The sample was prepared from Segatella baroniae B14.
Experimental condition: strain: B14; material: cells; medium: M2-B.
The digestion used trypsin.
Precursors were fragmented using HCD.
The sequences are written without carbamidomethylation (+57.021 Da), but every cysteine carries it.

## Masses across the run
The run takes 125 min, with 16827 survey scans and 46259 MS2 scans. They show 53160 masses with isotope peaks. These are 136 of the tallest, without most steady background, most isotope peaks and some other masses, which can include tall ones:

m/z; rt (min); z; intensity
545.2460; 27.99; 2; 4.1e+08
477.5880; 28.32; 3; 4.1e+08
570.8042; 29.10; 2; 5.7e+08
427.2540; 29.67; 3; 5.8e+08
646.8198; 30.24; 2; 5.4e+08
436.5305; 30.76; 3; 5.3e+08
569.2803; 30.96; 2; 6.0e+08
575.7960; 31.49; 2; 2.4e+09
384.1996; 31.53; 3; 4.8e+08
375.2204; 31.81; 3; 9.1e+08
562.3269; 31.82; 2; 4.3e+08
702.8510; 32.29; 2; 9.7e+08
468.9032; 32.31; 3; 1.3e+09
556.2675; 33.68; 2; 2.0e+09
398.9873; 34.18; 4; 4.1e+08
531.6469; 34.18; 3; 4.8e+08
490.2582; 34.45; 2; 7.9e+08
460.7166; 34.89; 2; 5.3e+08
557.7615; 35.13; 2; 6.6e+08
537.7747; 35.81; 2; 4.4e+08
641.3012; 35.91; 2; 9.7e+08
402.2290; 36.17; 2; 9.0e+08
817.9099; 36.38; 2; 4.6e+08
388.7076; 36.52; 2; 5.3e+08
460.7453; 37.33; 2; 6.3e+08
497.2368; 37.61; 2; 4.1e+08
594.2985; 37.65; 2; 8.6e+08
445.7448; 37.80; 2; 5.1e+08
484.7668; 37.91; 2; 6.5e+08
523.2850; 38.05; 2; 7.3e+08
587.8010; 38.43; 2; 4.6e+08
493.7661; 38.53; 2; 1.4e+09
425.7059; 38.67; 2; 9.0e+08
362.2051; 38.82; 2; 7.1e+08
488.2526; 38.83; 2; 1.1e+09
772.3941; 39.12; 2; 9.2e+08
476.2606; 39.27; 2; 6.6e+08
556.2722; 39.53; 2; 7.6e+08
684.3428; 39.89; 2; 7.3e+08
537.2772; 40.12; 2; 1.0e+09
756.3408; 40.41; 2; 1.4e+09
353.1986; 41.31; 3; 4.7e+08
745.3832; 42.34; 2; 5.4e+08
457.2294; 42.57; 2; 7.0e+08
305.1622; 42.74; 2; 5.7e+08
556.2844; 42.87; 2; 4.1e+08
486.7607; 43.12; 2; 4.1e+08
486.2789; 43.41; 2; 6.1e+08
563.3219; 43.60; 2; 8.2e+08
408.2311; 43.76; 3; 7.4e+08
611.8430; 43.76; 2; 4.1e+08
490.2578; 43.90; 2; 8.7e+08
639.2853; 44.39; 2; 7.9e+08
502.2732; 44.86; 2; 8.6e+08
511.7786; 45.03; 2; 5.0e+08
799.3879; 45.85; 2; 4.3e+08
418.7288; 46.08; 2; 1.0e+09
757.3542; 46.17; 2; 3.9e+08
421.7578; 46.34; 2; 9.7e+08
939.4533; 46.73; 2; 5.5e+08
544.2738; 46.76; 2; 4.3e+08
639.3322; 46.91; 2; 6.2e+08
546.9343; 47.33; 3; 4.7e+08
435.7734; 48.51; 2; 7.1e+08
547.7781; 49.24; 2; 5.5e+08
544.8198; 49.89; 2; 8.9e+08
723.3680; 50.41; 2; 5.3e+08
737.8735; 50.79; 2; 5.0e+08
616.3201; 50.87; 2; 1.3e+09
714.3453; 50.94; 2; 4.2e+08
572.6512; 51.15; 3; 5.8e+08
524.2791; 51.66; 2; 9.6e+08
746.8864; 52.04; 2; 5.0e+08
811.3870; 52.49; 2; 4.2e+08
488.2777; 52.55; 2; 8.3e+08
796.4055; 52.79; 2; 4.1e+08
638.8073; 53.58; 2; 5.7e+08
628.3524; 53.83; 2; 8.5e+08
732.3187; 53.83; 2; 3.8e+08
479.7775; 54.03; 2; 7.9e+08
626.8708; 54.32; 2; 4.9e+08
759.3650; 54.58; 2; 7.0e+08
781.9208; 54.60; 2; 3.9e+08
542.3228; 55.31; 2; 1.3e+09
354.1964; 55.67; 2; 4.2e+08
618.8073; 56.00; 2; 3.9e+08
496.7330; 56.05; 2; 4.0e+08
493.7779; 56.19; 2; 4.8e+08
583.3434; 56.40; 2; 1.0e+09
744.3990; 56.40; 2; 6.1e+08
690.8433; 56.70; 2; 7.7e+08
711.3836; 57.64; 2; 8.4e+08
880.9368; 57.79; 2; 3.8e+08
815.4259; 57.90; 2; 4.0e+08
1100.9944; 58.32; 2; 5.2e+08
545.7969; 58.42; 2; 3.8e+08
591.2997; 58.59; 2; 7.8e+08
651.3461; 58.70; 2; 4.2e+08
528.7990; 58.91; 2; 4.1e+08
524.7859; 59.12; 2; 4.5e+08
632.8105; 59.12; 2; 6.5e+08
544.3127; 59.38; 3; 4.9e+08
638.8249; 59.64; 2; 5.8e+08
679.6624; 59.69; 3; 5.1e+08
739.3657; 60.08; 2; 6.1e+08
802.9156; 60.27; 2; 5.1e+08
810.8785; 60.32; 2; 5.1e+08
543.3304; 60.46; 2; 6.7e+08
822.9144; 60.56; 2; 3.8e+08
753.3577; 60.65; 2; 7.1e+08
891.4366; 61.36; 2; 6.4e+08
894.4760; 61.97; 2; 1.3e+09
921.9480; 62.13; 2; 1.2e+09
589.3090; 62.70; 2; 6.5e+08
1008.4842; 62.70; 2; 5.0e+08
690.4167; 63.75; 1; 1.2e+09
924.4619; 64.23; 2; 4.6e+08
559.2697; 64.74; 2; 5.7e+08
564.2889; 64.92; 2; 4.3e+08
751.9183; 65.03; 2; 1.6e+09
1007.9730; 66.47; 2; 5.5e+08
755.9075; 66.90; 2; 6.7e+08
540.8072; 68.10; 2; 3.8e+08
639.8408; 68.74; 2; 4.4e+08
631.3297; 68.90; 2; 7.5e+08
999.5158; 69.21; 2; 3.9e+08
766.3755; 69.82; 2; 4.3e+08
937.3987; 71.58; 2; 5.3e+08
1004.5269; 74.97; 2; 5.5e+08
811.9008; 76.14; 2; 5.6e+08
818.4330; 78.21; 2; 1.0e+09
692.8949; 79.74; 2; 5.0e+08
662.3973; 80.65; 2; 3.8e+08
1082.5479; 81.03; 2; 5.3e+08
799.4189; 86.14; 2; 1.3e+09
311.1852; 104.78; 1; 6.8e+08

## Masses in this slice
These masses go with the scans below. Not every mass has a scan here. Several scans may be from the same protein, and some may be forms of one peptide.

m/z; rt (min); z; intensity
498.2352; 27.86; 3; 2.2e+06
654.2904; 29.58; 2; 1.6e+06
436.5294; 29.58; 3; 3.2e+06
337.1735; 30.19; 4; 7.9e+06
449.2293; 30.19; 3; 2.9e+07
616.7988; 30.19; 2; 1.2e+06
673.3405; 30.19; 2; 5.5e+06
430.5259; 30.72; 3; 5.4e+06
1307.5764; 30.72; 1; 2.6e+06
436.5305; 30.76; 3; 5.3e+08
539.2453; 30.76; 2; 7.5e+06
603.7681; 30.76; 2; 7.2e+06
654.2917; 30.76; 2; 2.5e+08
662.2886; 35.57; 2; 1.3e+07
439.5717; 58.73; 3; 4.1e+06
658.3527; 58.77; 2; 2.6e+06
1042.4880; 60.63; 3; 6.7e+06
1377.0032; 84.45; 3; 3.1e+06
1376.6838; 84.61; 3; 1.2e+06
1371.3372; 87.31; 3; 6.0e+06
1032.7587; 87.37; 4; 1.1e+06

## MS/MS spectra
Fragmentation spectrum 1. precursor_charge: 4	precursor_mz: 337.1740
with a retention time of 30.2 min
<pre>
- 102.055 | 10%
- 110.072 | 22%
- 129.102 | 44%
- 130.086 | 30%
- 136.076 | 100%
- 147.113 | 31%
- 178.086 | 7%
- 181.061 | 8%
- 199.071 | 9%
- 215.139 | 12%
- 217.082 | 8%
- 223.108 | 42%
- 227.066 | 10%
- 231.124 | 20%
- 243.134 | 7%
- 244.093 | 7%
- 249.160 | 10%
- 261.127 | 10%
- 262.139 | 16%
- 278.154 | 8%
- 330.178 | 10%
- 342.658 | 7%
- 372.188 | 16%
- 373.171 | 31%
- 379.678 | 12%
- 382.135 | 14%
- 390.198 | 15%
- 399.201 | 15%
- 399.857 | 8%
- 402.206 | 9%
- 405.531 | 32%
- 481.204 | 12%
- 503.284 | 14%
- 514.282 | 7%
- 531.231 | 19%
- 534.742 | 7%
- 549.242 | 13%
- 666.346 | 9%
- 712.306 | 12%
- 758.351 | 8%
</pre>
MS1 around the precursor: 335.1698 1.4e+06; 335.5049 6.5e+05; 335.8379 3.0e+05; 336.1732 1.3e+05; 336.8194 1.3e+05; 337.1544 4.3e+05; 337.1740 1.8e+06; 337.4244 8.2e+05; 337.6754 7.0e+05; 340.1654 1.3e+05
Likeliest peptide: LEDGKHYIQDK
Estimated probability: 0.99
Source protein: Uncharacterized protein (PBR_2624, D8DYX9, Segatella baroniae)
Ion assignments:
* 102.055 = immonium E
* 110.072 = immonium H
* 129.102 = y1-H2O+
* 130.086 = y1-NH3+
* 136.076 = immonium Y
* 147.113 = y1+
* 215.139 = a2+
* 243.134 = b2+
* 244.093 = int. QD
* 262.139 = y2+
* 330.178 = y8+++
* 372.188 = y3-H2O+
* 373.171 = y3-NH3+
* 390.198 = y3+
* 402.206 = y6++
* 503.284 = y4+
* 666.346 = y5+

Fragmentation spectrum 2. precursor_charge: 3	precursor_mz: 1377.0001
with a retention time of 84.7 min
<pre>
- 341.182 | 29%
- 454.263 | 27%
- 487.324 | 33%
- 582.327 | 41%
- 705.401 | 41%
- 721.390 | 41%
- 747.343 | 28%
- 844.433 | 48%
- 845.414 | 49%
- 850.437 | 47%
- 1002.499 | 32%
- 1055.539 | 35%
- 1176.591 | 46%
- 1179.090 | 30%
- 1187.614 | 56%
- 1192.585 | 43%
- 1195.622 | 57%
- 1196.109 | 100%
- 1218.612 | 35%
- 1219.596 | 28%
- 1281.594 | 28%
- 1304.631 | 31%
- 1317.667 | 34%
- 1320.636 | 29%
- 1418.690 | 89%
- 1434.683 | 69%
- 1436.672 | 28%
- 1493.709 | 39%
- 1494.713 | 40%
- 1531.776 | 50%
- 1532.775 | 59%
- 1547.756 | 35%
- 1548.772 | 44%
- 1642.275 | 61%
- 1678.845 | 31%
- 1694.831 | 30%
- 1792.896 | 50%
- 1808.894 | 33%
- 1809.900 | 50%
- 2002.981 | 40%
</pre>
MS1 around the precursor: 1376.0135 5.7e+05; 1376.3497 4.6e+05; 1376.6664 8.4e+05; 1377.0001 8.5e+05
Likeliest peptide: NM[Oxidation]LDIQIPLDN[Deamidated]NETYGYLPLADLPEAEYNAEKDVTK at M+2
Estimated probability: 0.20
Other candidates: NM[Oxidation]LDIQIPLDNN[Deamidated]ETYGYLPLADLPEAEYNAEKDVTK at M+2 (0.20); NM[Oxidation]LDIQIPLDNNETYGYLPLADLPEAEYN[Deamidated]AEKDVTK at M+2 (0.10); NM[Oxidation]LDIQIPLDNNETYGYLPLADLPEAEYNAEKDVTK at M+3 (0.05); none of these (0.45)
Source protein: Uncharacterized protein (PBR_2624, D8DYX9, Segatella baroniae), if the peptide is right
Ion assignments, taking the likeliest candidate:
* 844.433 = b7+
* 1493.709 = y13+
* 1494.713 = y13+ iso1
* 1642.275 = y29++
* 1792.896 = y16+
* 2002.981 = y18+

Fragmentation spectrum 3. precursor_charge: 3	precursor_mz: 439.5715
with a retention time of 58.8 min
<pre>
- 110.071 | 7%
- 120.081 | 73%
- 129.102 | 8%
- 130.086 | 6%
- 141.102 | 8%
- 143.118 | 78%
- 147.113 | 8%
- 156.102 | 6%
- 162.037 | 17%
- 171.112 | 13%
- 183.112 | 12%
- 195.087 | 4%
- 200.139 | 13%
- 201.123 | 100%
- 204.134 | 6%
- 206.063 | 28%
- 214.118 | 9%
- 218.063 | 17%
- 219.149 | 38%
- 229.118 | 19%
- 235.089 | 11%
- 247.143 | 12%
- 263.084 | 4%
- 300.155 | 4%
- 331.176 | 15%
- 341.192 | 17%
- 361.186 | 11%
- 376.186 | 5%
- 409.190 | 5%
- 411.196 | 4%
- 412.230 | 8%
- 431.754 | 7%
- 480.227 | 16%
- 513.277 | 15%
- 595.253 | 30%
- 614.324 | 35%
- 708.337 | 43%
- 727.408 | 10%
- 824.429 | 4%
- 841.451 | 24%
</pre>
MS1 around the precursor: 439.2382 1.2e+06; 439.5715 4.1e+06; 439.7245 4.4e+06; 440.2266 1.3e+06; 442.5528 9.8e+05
Likeliest peptide: DLFVNITTAHGK at M+1
Estimated probability: 0.99
Source protein: Uncharacterized protein (PBR_2624, D8DYX9, Segatella baroniae)
Ion assignments:
* 110.071 = immonium H
* 120.081 = immonium F
* 129.102 = y1-H2O+
* 130.086 = y1-NH3+
* 147.113 = y1+
* 195.087 = int. HG
* 201.123 = a2+
* 204.134 = y2+
* 214.118 = int. VN
* 219.149 = int. FV-CO
* 229.118 = b2+
* 247.143 = int. FV
* 341.192 = y3+
* 361.186 = int. FVN
* 376.186 = b3+
* 411.196 = int. TTAH
* 412.230 = y4+
* 513.277 = y5+
* 614.324 = y6+
* 727.408 = y7+
* 824.429 = y8-NH3+
* 841.451 = y8+

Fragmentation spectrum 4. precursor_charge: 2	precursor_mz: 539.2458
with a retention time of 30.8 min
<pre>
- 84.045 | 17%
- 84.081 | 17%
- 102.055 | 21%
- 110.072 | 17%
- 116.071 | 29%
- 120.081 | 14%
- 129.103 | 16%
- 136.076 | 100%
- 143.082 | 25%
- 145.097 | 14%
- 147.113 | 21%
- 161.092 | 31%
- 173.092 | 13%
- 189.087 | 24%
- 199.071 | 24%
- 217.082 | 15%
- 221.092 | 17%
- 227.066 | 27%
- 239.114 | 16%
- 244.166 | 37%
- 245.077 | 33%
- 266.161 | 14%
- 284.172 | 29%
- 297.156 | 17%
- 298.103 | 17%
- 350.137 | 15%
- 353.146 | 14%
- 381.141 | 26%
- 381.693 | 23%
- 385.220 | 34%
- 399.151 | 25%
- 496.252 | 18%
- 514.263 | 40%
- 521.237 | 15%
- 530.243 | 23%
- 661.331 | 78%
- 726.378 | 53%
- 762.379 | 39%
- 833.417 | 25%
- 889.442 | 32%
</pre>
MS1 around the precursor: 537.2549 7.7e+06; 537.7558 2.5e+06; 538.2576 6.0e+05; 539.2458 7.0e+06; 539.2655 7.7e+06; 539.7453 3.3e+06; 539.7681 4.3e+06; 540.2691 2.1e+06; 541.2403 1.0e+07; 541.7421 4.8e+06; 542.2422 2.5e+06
Likeliest peptide: EDATFETHK
Estimated probability: 0.99
Source protein: Uncharacterized protein (PBR_2624, D8DYX9, Segatella baroniae)
Ion assignments:
* 84.045 = immonium E-H2O
* 84.081 = immonium K-NH3
* 102.055 = a1+
* 110.072 = immonium H
* 120.081 = immonium F
* 129.103 = y1-H2O+
* 145.097 = int. AT-CO
* 147.113 = y1+
* 173.092 = int. AT
* 217.082 = a2+
* 227.066 = b2-H2O+
* 239.114 = int. TH
* 245.077 = b2+
* 266.161 = y2-H2O+
* 284.172 = y2+
* 298.103 = b3-H2O+
* 381.693 = y6++
* 385.220 = y3+
* 399.151 = b4-H2O+
* 496.252 = y4-H2O+
* 514.263 = y4+
* 530.243 = precursor-H2O++
* 661.331 = y5+
* 762.379 = y6+
* 833.417 = y7+

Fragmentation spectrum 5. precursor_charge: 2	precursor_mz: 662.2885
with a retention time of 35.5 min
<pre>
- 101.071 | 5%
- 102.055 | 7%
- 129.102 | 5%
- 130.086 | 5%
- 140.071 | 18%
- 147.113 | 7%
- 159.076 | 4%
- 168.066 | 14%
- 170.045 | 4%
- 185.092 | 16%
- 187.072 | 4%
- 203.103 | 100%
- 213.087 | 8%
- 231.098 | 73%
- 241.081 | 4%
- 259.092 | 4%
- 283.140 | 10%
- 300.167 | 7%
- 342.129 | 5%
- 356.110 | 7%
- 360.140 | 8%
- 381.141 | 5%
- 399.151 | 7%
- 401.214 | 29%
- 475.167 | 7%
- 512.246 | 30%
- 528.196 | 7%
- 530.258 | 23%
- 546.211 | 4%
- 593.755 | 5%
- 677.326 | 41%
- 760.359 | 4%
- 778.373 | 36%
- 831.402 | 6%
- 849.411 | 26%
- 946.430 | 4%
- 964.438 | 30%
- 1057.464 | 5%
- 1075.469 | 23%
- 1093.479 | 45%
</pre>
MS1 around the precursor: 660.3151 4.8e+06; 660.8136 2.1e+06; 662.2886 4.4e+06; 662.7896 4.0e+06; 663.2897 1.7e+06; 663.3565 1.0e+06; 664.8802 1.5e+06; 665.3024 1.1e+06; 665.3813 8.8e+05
Likeliest peptide: TEEDATFETH[Oxidation]K
Estimated probability: 0.90
Source protein: Uncharacterized protein (PBR_2624, D8DYX9, Segatella baroniae)
Ion assignments:
* 102.055 = immonium E
* 129.102 = y1-H2O+
* 130.086 = y1-NH3+
* 147.113 = y1+
* 159.076 = int. DA-CO
* 187.072 = int. DA
* 203.103 = a2+
* 213.087 = b2-H2O+
* 231.098 = b2+
* 241.081 = int. EE-H2O
* 259.092 = int. EE
* 283.140 = y2-NH3+
* 300.167 = y2+
* 342.129 = b3-H2O+
* 360.140 = b3+
* 401.214 = y3+
* 475.167 = b4+
* 512.246 = y4-H2O+
* 528.196 = b5-H2O+
* 530.258 = y4+
* 677.326 = y5+
* 760.359 = y6-H2O+
* 778.373 = y6+
* 831.402 = y7-H2O+
* 849.411 = y7+
* 946.430 = y8-H2O+
* 964.438 = y8+
* 1075.469 = y9-H2O+
* 1093.479 = y9+

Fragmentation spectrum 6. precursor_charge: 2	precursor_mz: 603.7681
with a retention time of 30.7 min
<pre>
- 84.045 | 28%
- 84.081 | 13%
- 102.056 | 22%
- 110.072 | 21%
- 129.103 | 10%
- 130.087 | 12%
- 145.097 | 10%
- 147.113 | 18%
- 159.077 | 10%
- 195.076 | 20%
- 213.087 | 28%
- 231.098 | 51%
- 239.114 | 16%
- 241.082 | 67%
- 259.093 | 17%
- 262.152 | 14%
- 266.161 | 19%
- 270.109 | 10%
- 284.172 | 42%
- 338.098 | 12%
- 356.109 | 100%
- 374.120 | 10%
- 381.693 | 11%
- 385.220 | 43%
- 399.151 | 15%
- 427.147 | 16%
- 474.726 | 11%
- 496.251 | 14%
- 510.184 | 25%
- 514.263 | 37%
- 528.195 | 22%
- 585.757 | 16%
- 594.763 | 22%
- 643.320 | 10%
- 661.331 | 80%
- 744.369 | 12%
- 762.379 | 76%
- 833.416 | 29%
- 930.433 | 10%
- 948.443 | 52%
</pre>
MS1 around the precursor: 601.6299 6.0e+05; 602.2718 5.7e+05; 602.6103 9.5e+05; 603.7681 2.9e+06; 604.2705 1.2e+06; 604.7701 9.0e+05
Against scan 4, the neutral mass is about 129.04 Da heavier. The two peak together, so the shorter may have broken off the longer in the ion source. Recurring here: scan 4's y1+, y2+, y3+, y4+, y5+, y6+, y6++ and y7+. Moved by the same mass: scan 4's b2+ to 374.120 (b3+ here).
Likeliest peptide: EEDATFETHK
Estimated probability: 0.99
Source protein: Uncharacterized protein (PBR_2624, D8DYX9, Segatella baroniae)
Ion assignments:
* 84.045 = immonium E-H2O
* 84.081 = immonium K-NH3
* 102.056 = a1+
* 110.072 = immonium H
* 129.103 = y1-H2O+
* 130.087 = y1-NH3+
* 147.113 = y1+
* 231.098 = a2+
* 239.114 = int. TH
* 241.082 = b2-H2O+
* 259.093 = b2+
* 266.161 = y2-H2O+
* 284.172 = y2+
* 356.109 = b3-H2O+
* 374.120 = b3+
* 381.693 = y6++
* 385.220 = y3+
* 427.147 = b4-H2O+
* 474.726 = y8++
* 496.251 = y4-H2O+
* 514.263 = y4+
* 528.195 = b5-H2O+
* 594.763 = precursor-H2O++
* 643.320 = y5-H2O+
* 661.331 = y5+
* 744.369 = y6-H2O+
* 762.379 = y6+
* 833.416 = y7+
* 930.433 = y8-H2O+
* 948.443 = y8+

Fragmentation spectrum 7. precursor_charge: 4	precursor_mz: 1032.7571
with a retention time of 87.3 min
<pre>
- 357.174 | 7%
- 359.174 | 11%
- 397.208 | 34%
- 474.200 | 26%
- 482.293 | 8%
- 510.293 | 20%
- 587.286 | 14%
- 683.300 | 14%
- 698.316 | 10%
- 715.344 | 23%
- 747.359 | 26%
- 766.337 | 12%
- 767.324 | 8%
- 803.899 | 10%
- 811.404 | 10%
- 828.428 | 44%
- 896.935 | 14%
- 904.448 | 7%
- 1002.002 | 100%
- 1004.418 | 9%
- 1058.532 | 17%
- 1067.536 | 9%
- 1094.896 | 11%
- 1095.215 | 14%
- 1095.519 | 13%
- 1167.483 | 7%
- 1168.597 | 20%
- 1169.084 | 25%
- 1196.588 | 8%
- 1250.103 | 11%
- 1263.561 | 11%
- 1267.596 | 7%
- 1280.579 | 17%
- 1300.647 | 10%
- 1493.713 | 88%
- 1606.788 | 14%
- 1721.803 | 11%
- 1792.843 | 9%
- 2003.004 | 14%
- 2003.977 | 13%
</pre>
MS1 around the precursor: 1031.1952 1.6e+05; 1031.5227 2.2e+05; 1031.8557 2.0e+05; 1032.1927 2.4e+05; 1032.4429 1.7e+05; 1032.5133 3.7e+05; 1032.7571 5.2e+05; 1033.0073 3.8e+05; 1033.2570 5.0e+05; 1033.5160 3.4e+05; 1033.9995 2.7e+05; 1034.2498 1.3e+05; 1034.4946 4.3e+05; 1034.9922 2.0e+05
Likeliest peptide: NMLDIQIP[Oxidation]LDNNETYGYLPLADLPEAEYNAEKDVTK at M+2
Estimated probability: 0.90
Source protein: Uncharacterized protein (PBR_2624, D8DYX9, Segatella baroniae)
Ion assignments:
* 357.174 = int. DIQ
* 359.174 = b3+
* 397.208 = int. PLAD
* 474.200 = b4+
* 510.293 = int. PLADL
* 587.286 = b5+
* 698.316 = b6-NH3+
* 715.344 = b6+
* 747.359 = y13++
* 803.899 = y14++
* 811.404 = b7-NH3+
* 828.428 = b7+
* 896.935 = y16++
* 1002.002 = y18++
* 1058.532 = y19++
* 1067.536 = y9+
* 1168.597 = y21++
* 1196.588 = y10+
* 1250.103 = y22++
* 1267.596 = y11+
* 1300.647 = y23++
* 1493.713 = y13+
* 1606.788 = y14+
* 1721.803 = y15+
* 1792.843 = y16+
* 2003.004 = y18+

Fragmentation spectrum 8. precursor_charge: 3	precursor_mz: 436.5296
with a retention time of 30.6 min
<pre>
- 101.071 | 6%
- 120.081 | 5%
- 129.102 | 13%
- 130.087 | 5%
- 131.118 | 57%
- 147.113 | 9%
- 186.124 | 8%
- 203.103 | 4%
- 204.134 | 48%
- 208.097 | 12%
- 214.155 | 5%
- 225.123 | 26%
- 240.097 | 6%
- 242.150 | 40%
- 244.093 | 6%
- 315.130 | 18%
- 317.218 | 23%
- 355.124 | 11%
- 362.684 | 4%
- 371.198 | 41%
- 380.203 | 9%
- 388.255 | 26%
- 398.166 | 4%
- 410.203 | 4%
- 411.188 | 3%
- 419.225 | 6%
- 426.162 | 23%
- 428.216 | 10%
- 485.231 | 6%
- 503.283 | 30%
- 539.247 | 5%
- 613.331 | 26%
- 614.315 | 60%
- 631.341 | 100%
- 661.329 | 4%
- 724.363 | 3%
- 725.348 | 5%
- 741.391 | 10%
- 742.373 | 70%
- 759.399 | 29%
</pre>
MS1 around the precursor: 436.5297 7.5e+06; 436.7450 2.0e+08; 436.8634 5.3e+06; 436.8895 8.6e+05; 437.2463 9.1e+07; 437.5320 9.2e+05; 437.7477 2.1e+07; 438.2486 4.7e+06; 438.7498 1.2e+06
Likeliest peptide: TEEDATFETHK
Estimated probability: 0.90
Source protein: Uncharacterized protein (PBR_2624, D8DYX9, Segatella baroniae)
Ion assignments:
* 120.081 = immonium F
* 129.102 = y1-H2O+
* 130.087 = y1-NH3+
* 147.113 = y1+
* 203.103 = a2+
* 539.247 = y9++
* 661.329 = y5+
Probable second peptide in the scan: LQQDALGK (2+, m/z 436.75): y2+ 204.134, b2+ 242.150, y3+ 317.218, y4+ 388.255, y5+ 503.283, y6+ 631.341, y7+ 759.399

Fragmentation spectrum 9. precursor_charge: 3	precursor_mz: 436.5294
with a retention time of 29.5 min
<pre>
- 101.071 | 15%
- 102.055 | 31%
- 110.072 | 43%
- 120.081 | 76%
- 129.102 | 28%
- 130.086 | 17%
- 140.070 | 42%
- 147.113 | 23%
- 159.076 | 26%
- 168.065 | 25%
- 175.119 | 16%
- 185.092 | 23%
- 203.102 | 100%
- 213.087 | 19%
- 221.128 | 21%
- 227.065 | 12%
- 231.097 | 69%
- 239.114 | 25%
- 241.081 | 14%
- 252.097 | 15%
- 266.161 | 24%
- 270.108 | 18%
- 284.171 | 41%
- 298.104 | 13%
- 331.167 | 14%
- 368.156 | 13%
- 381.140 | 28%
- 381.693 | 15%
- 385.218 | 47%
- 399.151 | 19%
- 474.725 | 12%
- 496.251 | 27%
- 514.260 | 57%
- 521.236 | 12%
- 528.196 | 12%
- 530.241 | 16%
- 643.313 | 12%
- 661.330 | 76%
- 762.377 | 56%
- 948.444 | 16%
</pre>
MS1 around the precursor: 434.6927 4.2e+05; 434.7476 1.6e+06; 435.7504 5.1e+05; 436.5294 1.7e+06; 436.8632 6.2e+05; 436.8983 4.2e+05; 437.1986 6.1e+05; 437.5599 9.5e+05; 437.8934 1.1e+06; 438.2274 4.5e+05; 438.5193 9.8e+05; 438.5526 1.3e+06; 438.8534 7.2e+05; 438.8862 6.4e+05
Compared with scan 5, this peptide measures about 16.00 Da lighter. Shared peaks include that scan's b2+ and y1+. Shifted by that mass: scan 5's y2+ to 284.171, y3+ to 385.218, y4+ to 514.260, y5+ to 661.330, y6+ to 762.377.
Likeliest peptide: TEEDATFETHK
Estimated probability: 0.99
Source protein: Uncharacterized protein (PBR_2624, D8DYX9, Segatella baroniae)
Ion assignments:
* 102.055 = immonium E
* 110.072 = immonium H
* 120.081 = immonium F
* 129.102 = y1-H2O+
* 130.086 = y1-NH3+
* 147.113 = y1+
* 203.102 = a2+
* 213.087 = b2-H2O+
* 231.097 = b2+
* 239.114 = int. TH
* 266.161 = y2-H2O+
* 284.171 = y2+
* 331.167 = y5++
* 368.156 = int. ETH
* 381.693 = y6++
* 385.218 = y3+
* 474.725 = y8++
* 496.251 = y4-H2O+
* 514.260 = y4+
* 528.196 = b5-H2O+
* 530.241 = y9-H2O++
* 643.313 = y5-H2O+
* 661.330 = y5+
* 762.377 = y6+
* 948.444 = y8+

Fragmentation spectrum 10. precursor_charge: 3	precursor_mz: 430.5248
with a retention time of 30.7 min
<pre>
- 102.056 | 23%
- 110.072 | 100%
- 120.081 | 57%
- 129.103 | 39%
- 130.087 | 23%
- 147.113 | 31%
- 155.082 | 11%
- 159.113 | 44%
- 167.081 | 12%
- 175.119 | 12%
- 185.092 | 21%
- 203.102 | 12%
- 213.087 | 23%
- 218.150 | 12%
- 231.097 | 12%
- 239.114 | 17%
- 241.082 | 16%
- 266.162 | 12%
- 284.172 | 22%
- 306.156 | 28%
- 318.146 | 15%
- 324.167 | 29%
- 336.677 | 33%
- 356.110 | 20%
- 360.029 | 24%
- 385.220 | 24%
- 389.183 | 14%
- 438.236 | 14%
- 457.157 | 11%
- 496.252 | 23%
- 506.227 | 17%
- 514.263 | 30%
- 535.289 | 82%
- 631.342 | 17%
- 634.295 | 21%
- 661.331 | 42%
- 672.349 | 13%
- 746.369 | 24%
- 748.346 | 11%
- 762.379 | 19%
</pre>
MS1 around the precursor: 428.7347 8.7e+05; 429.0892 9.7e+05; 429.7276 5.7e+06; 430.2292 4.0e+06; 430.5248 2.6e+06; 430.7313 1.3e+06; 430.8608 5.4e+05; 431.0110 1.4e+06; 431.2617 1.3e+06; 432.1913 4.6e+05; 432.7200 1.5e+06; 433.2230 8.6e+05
Likeliest peptide: TEED[Dehydrated]ATFETHK
Estimated probability: 0.35
Other candidates: TEE[Dehydrated]DATFETHK (0.25); TE[Dehydrated]EDATFETHK (0.15); T[Dehydrated]EEDATFETHK (0.15)
Source protein: Uncharacterized protein (PBR_2624, D8DYX9, Segatella baroniae)
Ion assignments, taking the likeliest candidate:
* 102.056 = immonium E
* 110.072 = immonium H
* 120.081 = immonium F
* 129.103 = y1-H2O+
* 130.087 = y1-NH3+
* 147.113 = y1+
* 203.102 = a2+
* 213.087 = b2-H2O+
* 231.097 = b2+
* 239.114 = int. TH
* 266.162 = y2-H2O+
* 284.172 = y2+
* 356.110 = int. EED[Dehydrated]
* 385.220 = y3+
* 457.157 = b4+
* 496.252 = y4-H2O+
* 514.263 = y4+
* 661.331 = y5+
* 762.379 = y6+

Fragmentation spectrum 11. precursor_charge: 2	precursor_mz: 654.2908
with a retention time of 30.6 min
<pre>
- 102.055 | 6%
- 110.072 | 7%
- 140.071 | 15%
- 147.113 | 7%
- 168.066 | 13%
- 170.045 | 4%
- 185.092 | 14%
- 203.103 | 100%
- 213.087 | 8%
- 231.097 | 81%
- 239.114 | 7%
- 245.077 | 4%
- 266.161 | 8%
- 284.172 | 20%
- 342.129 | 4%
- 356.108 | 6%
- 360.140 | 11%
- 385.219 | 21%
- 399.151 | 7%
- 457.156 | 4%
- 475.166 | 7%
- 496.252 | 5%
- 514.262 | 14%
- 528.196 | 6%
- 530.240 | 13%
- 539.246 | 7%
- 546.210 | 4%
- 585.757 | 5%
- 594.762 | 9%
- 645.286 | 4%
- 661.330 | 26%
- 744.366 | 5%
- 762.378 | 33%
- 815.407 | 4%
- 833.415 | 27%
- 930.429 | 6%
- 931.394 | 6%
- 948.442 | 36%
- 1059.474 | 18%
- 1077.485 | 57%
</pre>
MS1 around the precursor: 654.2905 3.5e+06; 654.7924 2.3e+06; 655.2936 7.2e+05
Same neutral mass as scan 8, at another charge and at about the same time. Recurring here: that scan's y1+, y5+ and y9++.
Likeliest peptide: TEEDATFETHK
Estimated probability: 0.99
Source protein: Uncharacterized protein (PBR_2624, D8DYX9, Segatella baroniae)
Ion assignments:
* 102.055 = immonium E
* 110.072 = immonium H
* 147.113 = y1+
* 203.103 = a2+
* 213.087 = b2-H2O+
* 231.097 = b2+
* 239.114 = int. TH
* 245.077 = int. ED
* 266.161 = y2-H2O+
* 284.172 = y2+
* 342.129 = b3-H2O+
* 360.140 = b3+
* 385.219 = y3+
* 457.156 = b4-H2O+
* 475.166 = b4+
* 496.252 = y4-H2O+
* 514.262 = y4+
* 528.196 = b5-H2O+
* 530.240 = y9-H2O++
* 539.246 = y9++
* 594.762 = y10-H2O++
* 645.286 = precursor-H2O++
* 661.330 = y5+
* 744.366 = y6-H2O+
* 762.378 = y6+
* 815.407 = y7-H2O+
* 833.415 = y7+
* 930.429 = y8-H2O+
* 948.442 = y8+
* 1059.474 = y9-H2O+
* 1077.485 = y9+

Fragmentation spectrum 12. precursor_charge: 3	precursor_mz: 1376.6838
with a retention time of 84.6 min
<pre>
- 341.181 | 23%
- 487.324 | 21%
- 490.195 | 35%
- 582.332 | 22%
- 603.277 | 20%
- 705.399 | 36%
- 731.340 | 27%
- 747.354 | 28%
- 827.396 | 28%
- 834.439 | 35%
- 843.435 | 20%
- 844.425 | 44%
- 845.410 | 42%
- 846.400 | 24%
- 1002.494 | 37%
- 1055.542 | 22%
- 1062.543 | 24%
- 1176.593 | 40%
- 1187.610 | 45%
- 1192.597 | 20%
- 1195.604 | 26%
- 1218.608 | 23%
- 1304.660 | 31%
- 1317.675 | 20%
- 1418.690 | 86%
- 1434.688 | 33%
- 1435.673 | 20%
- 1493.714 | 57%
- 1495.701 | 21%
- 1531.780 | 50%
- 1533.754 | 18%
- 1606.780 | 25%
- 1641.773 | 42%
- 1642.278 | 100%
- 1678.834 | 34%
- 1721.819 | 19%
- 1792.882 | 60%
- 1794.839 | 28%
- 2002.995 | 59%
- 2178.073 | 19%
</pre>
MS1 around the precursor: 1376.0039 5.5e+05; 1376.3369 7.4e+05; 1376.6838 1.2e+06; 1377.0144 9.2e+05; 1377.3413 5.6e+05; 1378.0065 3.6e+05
Likeliest peptide: NM[Oxidation]LDIQIPLDNNETYGYLPLADLPEAEYNAEKDVTK at M+2
Estimated probability: 0.55
Other candidates: NM[Oxidation]LDIQIPLDN[Deamidated]NETYGYLPLADLPEAEYNAEKDVTK at M+1 (0.15); NM[Oxidation]LDIQIPLDNN[Deamidated]ETYGYLPLADLPEAEYNAEKDVTK at M+1 (0.15)
Source protein: Uncharacterized protein (PBR_2624, D8DYX9, Segatella baroniae)
Ion assignments, taking the likeliest candidate:
* 490.195 = b4+
* 603.277 = b5+
* 731.340 = b6+
* 747.354 = y13++
* 827.396 = b7-NH3+
* 844.425 = b7+
* 1493.714 = y13+
* 1606.780 = y14+
* 1641.773 = y29++
* 1642.278 = y29++ iso1
* 1721.819 = y15+
* 1792.882 = y16+
* 2002.995 = y18+

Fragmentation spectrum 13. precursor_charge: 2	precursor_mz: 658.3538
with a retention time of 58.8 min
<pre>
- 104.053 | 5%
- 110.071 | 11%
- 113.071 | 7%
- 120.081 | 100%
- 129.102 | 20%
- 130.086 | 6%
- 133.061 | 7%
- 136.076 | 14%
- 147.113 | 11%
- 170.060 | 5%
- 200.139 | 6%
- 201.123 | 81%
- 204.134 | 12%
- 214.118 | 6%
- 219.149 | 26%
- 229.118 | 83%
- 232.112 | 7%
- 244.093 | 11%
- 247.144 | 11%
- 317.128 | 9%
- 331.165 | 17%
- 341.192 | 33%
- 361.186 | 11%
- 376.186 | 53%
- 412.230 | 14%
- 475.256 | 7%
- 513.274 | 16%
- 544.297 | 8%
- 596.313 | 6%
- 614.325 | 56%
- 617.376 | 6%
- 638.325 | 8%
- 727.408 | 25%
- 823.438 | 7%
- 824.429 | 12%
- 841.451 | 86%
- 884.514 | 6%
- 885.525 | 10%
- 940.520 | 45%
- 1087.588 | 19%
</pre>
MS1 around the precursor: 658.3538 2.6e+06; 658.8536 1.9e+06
Likeliest peptide: DLFVNITTAHGK
Estimated probability: 0.99
Source protein: Uncharacterized protein (PBR_2624, D8DYX9, Segatella baroniae)
Ion assignments:
* 110.071 = immonium H
* 120.081 = immonium F
* 129.102 = y1-H2O+
* 130.086 = y1-NH3+
* 147.113 = y1+
* 201.123 = a2+
* 204.134 = y2+
* 214.118 = int. VN
* 219.149 = int. FV-CO
* 229.118 = b2+
* 247.144 = int. FV
* 341.192 = y3+
* 361.186 = int. FVN
* 376.186 = b3+
* 412.230 = y4+
* 475.256 = b4+
* 513.274 = y5+
* 544.297 = y10++
* 596.313 = y6-H2O+
* 614.325 = y6+
* 727.408 = y7+
* 823.438 = y8-H2O+
* 824.429 = y8-NH3+
* 841.451 = y8+
* 940.520 = y9+
* 1087.588 = y10+

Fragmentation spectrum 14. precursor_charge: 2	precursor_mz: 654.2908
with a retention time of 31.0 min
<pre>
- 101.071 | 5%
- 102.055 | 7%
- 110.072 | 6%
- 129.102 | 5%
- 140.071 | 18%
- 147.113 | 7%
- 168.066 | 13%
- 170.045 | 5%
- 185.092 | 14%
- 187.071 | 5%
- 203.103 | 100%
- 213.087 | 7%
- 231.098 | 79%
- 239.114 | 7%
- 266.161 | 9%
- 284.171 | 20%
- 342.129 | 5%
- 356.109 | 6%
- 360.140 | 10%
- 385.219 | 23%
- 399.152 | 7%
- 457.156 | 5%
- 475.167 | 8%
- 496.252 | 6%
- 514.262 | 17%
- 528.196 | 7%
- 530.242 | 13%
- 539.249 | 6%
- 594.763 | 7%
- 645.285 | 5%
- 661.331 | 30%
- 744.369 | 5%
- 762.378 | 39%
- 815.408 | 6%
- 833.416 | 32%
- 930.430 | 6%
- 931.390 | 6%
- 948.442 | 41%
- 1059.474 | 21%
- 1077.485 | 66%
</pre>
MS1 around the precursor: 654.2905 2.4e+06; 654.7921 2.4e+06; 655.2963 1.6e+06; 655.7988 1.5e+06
Same precursor as scan 11 and at about the same time. The peaks in common include that scan's y3+, y4+, y5+, y6+, y7+, y8+, y9+ and y9++.
Likeliest peptide: TEEDATFETHK
Estimated probability: 0.99
Source protein: Uncharacterized protein (PBR_2624, D8DYX9, Segatella baroniae)
Ion assignments:
* 102.055 = immonium E
* 110.072 = immonium H
* 129.102 = y1-H2O+
* 147.113 = y1+
* 187.071 = int. DA
* 203.103 = a2+
* 213.087 = b2-H2O+
* 231.098 = b2+
* 239.114 = int. TH
* 266.161 = y2-H2O+
* 284.171 = y2+
* 342.129 = b3-H2O+
* 360.140 = b3+
* 385.219 = y3+
* 457.156 = b4-H2O+
* 475.167 = b4+
* 496.252 = y4-H2O+
* 514.262 = y4+
* 528.196 = b5-H2O+
* 530.242 = y9-H2O++
* 539.249 = y9++
* 594.763 = y10-H2O++
* 645.285 = precursor-H2O++
* 661.331 = y5+
* 744.369 = y6-H2O+
* 762.378 = y6+
* 815.408 = y7-H2O+
* 833.416 = y7+
* 930.430 = y8-H2O+
* 948.442 = y8+
* 1059.474 = y9-H2O+
* 1077.485 = y9+

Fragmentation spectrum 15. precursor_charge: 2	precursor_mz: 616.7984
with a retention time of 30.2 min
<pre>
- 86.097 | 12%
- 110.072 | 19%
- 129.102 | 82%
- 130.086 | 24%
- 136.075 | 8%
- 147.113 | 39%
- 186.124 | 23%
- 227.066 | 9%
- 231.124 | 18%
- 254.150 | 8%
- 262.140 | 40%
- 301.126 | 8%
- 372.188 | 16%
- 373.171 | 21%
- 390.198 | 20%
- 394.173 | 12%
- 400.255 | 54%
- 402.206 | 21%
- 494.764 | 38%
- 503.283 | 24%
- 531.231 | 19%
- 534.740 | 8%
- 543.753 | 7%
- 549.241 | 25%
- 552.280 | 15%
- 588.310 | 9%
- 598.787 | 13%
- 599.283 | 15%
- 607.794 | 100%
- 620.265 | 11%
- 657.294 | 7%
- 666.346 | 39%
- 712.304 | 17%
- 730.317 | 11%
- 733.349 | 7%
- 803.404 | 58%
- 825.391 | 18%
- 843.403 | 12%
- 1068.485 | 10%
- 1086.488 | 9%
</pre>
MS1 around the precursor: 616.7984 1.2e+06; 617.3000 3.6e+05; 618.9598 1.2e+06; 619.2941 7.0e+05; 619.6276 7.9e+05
Against scan 1, this peptide measures about 113.08 Da lighter. The two peak together, so the shorter may have broken off the longer in the ion source. Recurring here: scan 1's y1+, y2+, y3+, y4+, y5+ and y6++.
Likeliest peptide: EDGKHYIQDK
Estimated probability: 0.99
Source protein: Uncharacterized protein (PBR_2624, D8DYX9, Segatella baroniae)
Ion assignments:
* 86.097 = immonium L/I
* 110.072 = immonium H
* 129.102 = y1-H2O+
* 130.086 = y1-NH3+
* 136.075 = immonium Y
* 147.113 = y1+
* 186.124 = int. GK
* 227.066 = b2-H2O+
* 262.140 = y2+
* 372.188 = y3-H2O+
* 373.171 = y3-NH3+
* 390.198 = y3+
* 402.206 = y6++
* 494.764 = y8++
* 503.283 = y4+
* 534.740 = b9-H2O++
* 549.241 = b5-H2O+
* 552.280 = y9++
* 607.794 = precursor-H2O++
* 666.346 = y5+
* 712.304 = b6-H2O+
* 730.317 = b6+
* 803.404 = y6+
* 825.391 = b7-H2O+
* 843.403 = b7+
* 1068.485 = b9-H2O+
* 1086.488 = b9+

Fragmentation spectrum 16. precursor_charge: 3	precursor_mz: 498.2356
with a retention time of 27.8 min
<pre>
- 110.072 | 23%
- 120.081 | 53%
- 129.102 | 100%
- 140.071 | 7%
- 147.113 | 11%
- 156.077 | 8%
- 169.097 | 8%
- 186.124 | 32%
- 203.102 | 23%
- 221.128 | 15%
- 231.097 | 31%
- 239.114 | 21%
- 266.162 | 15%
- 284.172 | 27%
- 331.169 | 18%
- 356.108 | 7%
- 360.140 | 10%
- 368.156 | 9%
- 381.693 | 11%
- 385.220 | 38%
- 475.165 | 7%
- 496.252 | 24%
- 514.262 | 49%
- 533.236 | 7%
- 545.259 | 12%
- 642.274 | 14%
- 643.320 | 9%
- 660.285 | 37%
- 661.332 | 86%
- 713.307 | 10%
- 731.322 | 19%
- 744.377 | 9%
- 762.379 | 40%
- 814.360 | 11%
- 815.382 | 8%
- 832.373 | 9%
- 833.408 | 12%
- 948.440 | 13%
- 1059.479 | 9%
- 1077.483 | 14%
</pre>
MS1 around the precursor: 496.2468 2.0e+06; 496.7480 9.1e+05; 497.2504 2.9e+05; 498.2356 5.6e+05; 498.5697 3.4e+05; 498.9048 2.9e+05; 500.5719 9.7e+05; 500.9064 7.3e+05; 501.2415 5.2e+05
Against scan 11, the neutral mass is about 185.12 Da heavier. The peaks in common include scan 11's y2+, y3+, y4+, y5+, y6+, y7+, y8+ and y9+. Moved by the same mass: that scan's b3+ to 545.259 (b5+ here), b4+ to 660.285 (b6+ here).
Likeliest peptide: GKTEEDATFETHK
Estimated probability: 0.99
Source protein: Uncharacterized protein (PBR_2624, D8DYX9, Segatella baroniae)
Ion assignments:
* 110.072 = immonium H
* 120.081 = immonium F
* 129.102 = y1-H2O+
* 147.113 = y1+
* 169.097 = b2-NH3+
* 186.124 = b2+
* 203.102 = int. TE-CO
* 231.097 = int. TE
* 239.114 = int. TH
* 266.162 = y2-H2O+
* 284.172 = y2+
* 331.169 = y5++
* 360.140 = int. TEE
* 368.156 = int. ETH
* 381.693 = y6++
* 385.220 = y3+
* 475.165 = int. TEED
* 496.252 = y4-H2O+
* 514.262 = y4+
* 545.259 = b5+
* 642.274 = b6-H2O+
* 643.320 = y5-H2O+
* 660.285 = b6+
* 661.332 = y5+
* 713.307 = b7-H2O+
* 731.322 = b7+
* 762.379 = y6+
* 814.360 = b8-H2O+
* 832.373 = b8+
* 833.408 = y7+
* 948.440 = y8+
* 1059.479 = y9-H2O+
* 1077.483 = y9+

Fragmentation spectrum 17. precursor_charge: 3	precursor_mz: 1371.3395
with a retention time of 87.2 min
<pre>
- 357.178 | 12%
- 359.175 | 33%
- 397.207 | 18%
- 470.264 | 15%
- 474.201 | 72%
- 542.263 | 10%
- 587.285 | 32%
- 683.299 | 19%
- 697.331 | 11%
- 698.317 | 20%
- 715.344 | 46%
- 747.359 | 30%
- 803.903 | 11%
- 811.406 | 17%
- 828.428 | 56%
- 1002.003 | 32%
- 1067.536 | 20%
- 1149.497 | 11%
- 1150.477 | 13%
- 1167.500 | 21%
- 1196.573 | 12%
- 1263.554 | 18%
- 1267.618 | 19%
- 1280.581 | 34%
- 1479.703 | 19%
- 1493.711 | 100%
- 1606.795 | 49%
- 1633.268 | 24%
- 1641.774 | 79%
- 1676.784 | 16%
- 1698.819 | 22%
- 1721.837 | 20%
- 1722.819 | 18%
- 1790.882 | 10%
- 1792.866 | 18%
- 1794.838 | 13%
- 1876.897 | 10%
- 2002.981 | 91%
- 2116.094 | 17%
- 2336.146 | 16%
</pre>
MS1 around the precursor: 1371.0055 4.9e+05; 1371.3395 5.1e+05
Likeliest peptide: NMLDIQIPLDNNETYGYLPLADLPEAEYNAEKDVTK at M+2
Estimated probability: 0.40
Other candidates: NMLDIQIPLDNN[Deamidated]ETYGYLPLADLPEAEYNAEKDVTK at M+1 (0.25); NMLDIQIPLDN[Deamidated]NETYGYLPLADLPEAEYNAEKDVTK at M+1 (0.25)
Source protein: Uncharacterized protein (PBR_2624, D8DYX9, Segatella baroniae)
Ion assignments, taking the likeliest candidate:
* 357.178 = int. DIQ
* 359.175 = b3+
* 397.207 = int. PLAD
* 470.264 = int. LDIQ
* 474.201 = b4+
* 587.285 = b5+
* 683.299 = int. PLDNNE
* 697.331 = b6-H2O+
* 698.317 = b6-NH3+
* 715.344 = b6+
* 747.359 = y13++
* 803.903 = y14++
* 811.406 = b7-NH3+
* 828.428 = b7+
* 1002.003 = y18++
* 1067.536 = y9+
* 1196.573 = y10+
* 1493.711 = y13+
* 1606.795 = y14+
* 1633.268 = y29-NH3++
* 1641.774 = y29++
* 1721.837 = y15+
* 1792.866 = y16+
* 2002.981 = y18+
* 2116.094 = y19+
* 2336.146 = y21+

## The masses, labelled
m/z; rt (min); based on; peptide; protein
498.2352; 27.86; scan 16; GKTEEDATFETHK; Uncharacterized protein (D8DYX9)
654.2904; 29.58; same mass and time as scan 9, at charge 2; TEEDATFETHK; Uncharacterized protein (D8DYX9)
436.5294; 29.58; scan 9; TEEDATFETHK; Uncharacterized protein (D8DYX9)
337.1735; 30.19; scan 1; LEDGKHYIQDK; Uncharacterized protein (D8DYX9)
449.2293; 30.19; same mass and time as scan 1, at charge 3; LEDGKHYIQDK; Uncharacterized protein (D8DYX9)
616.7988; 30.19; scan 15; EDGKHYIQDK; Uncharacterized protein (D8DYX9)
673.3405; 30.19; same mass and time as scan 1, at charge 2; LEDGKHYIQDK; Uncharacterized protein (D8DYX9)
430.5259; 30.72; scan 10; TEED[Dehydrated]ATFETHK (site uncertain); Uncharacterized protein (D8DYX9)
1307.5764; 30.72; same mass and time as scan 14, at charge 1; TEEDATFETHK; Uncharacterized protein (D8DYX9)
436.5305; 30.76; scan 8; TEEDATFETHK; Uncharacterized protein (D8DYX9)
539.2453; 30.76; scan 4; EDATFETHK; Uncharacterized protein (D8DYX9)
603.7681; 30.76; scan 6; EEDATFETHK; Uncharacterized protein (D8DYX9)
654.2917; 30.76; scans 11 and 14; TEEDATFETHK; Uncharacterized protein (D8DYX9)
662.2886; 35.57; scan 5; TEEDATFETH[Oxidation]K; Uncharacterized protein (D8DYX9)
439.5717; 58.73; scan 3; DLFVNITTAHGK at M+1; Uncharacterized protein (D8DYX9)
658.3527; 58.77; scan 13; DLFVNITTAHGK; Uncharacterized protein (D8DYX9)
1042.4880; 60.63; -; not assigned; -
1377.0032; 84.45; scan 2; NM[Oxidation]LDIQIPLDN[Deamidated]NETYGYLPLADLPEAEYNAEKDVTK at M+2 (only a guess); Uncharacterized protein (D8DYX9), if the peptide is right
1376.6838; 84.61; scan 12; NM[Oxidation]LDIQIPLDNNETYGYLPLADLPEAEYNAEKDVTK at M+2 (uncertain); Uncharacterized protein (D8DYX9)
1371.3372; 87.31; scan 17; NMLDIQIPLDNNETYGYLPLADLPEAEYNAEKDVTK at M+2 (uncertain); Uncharacterized protein (D8DYX9)
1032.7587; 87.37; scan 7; NMLDIQIP[Oxidation]LDNNETYGYLPLADLPEAEYNAEKDVTK at M+2; Uncharacterized protein (D8DYX9)

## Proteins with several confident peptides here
- Scans 1, 3, 4, 5, 6, 7, 8, 9, 10, 11, 12, 13, 14, 15, 16 and 17: 8 peptides of Uncharacterized protein (PBR_2624, D8DYX9, Segatella baroniae). These scans cover residues 34-103 of its 147 residues. Scan 2 may belong here too.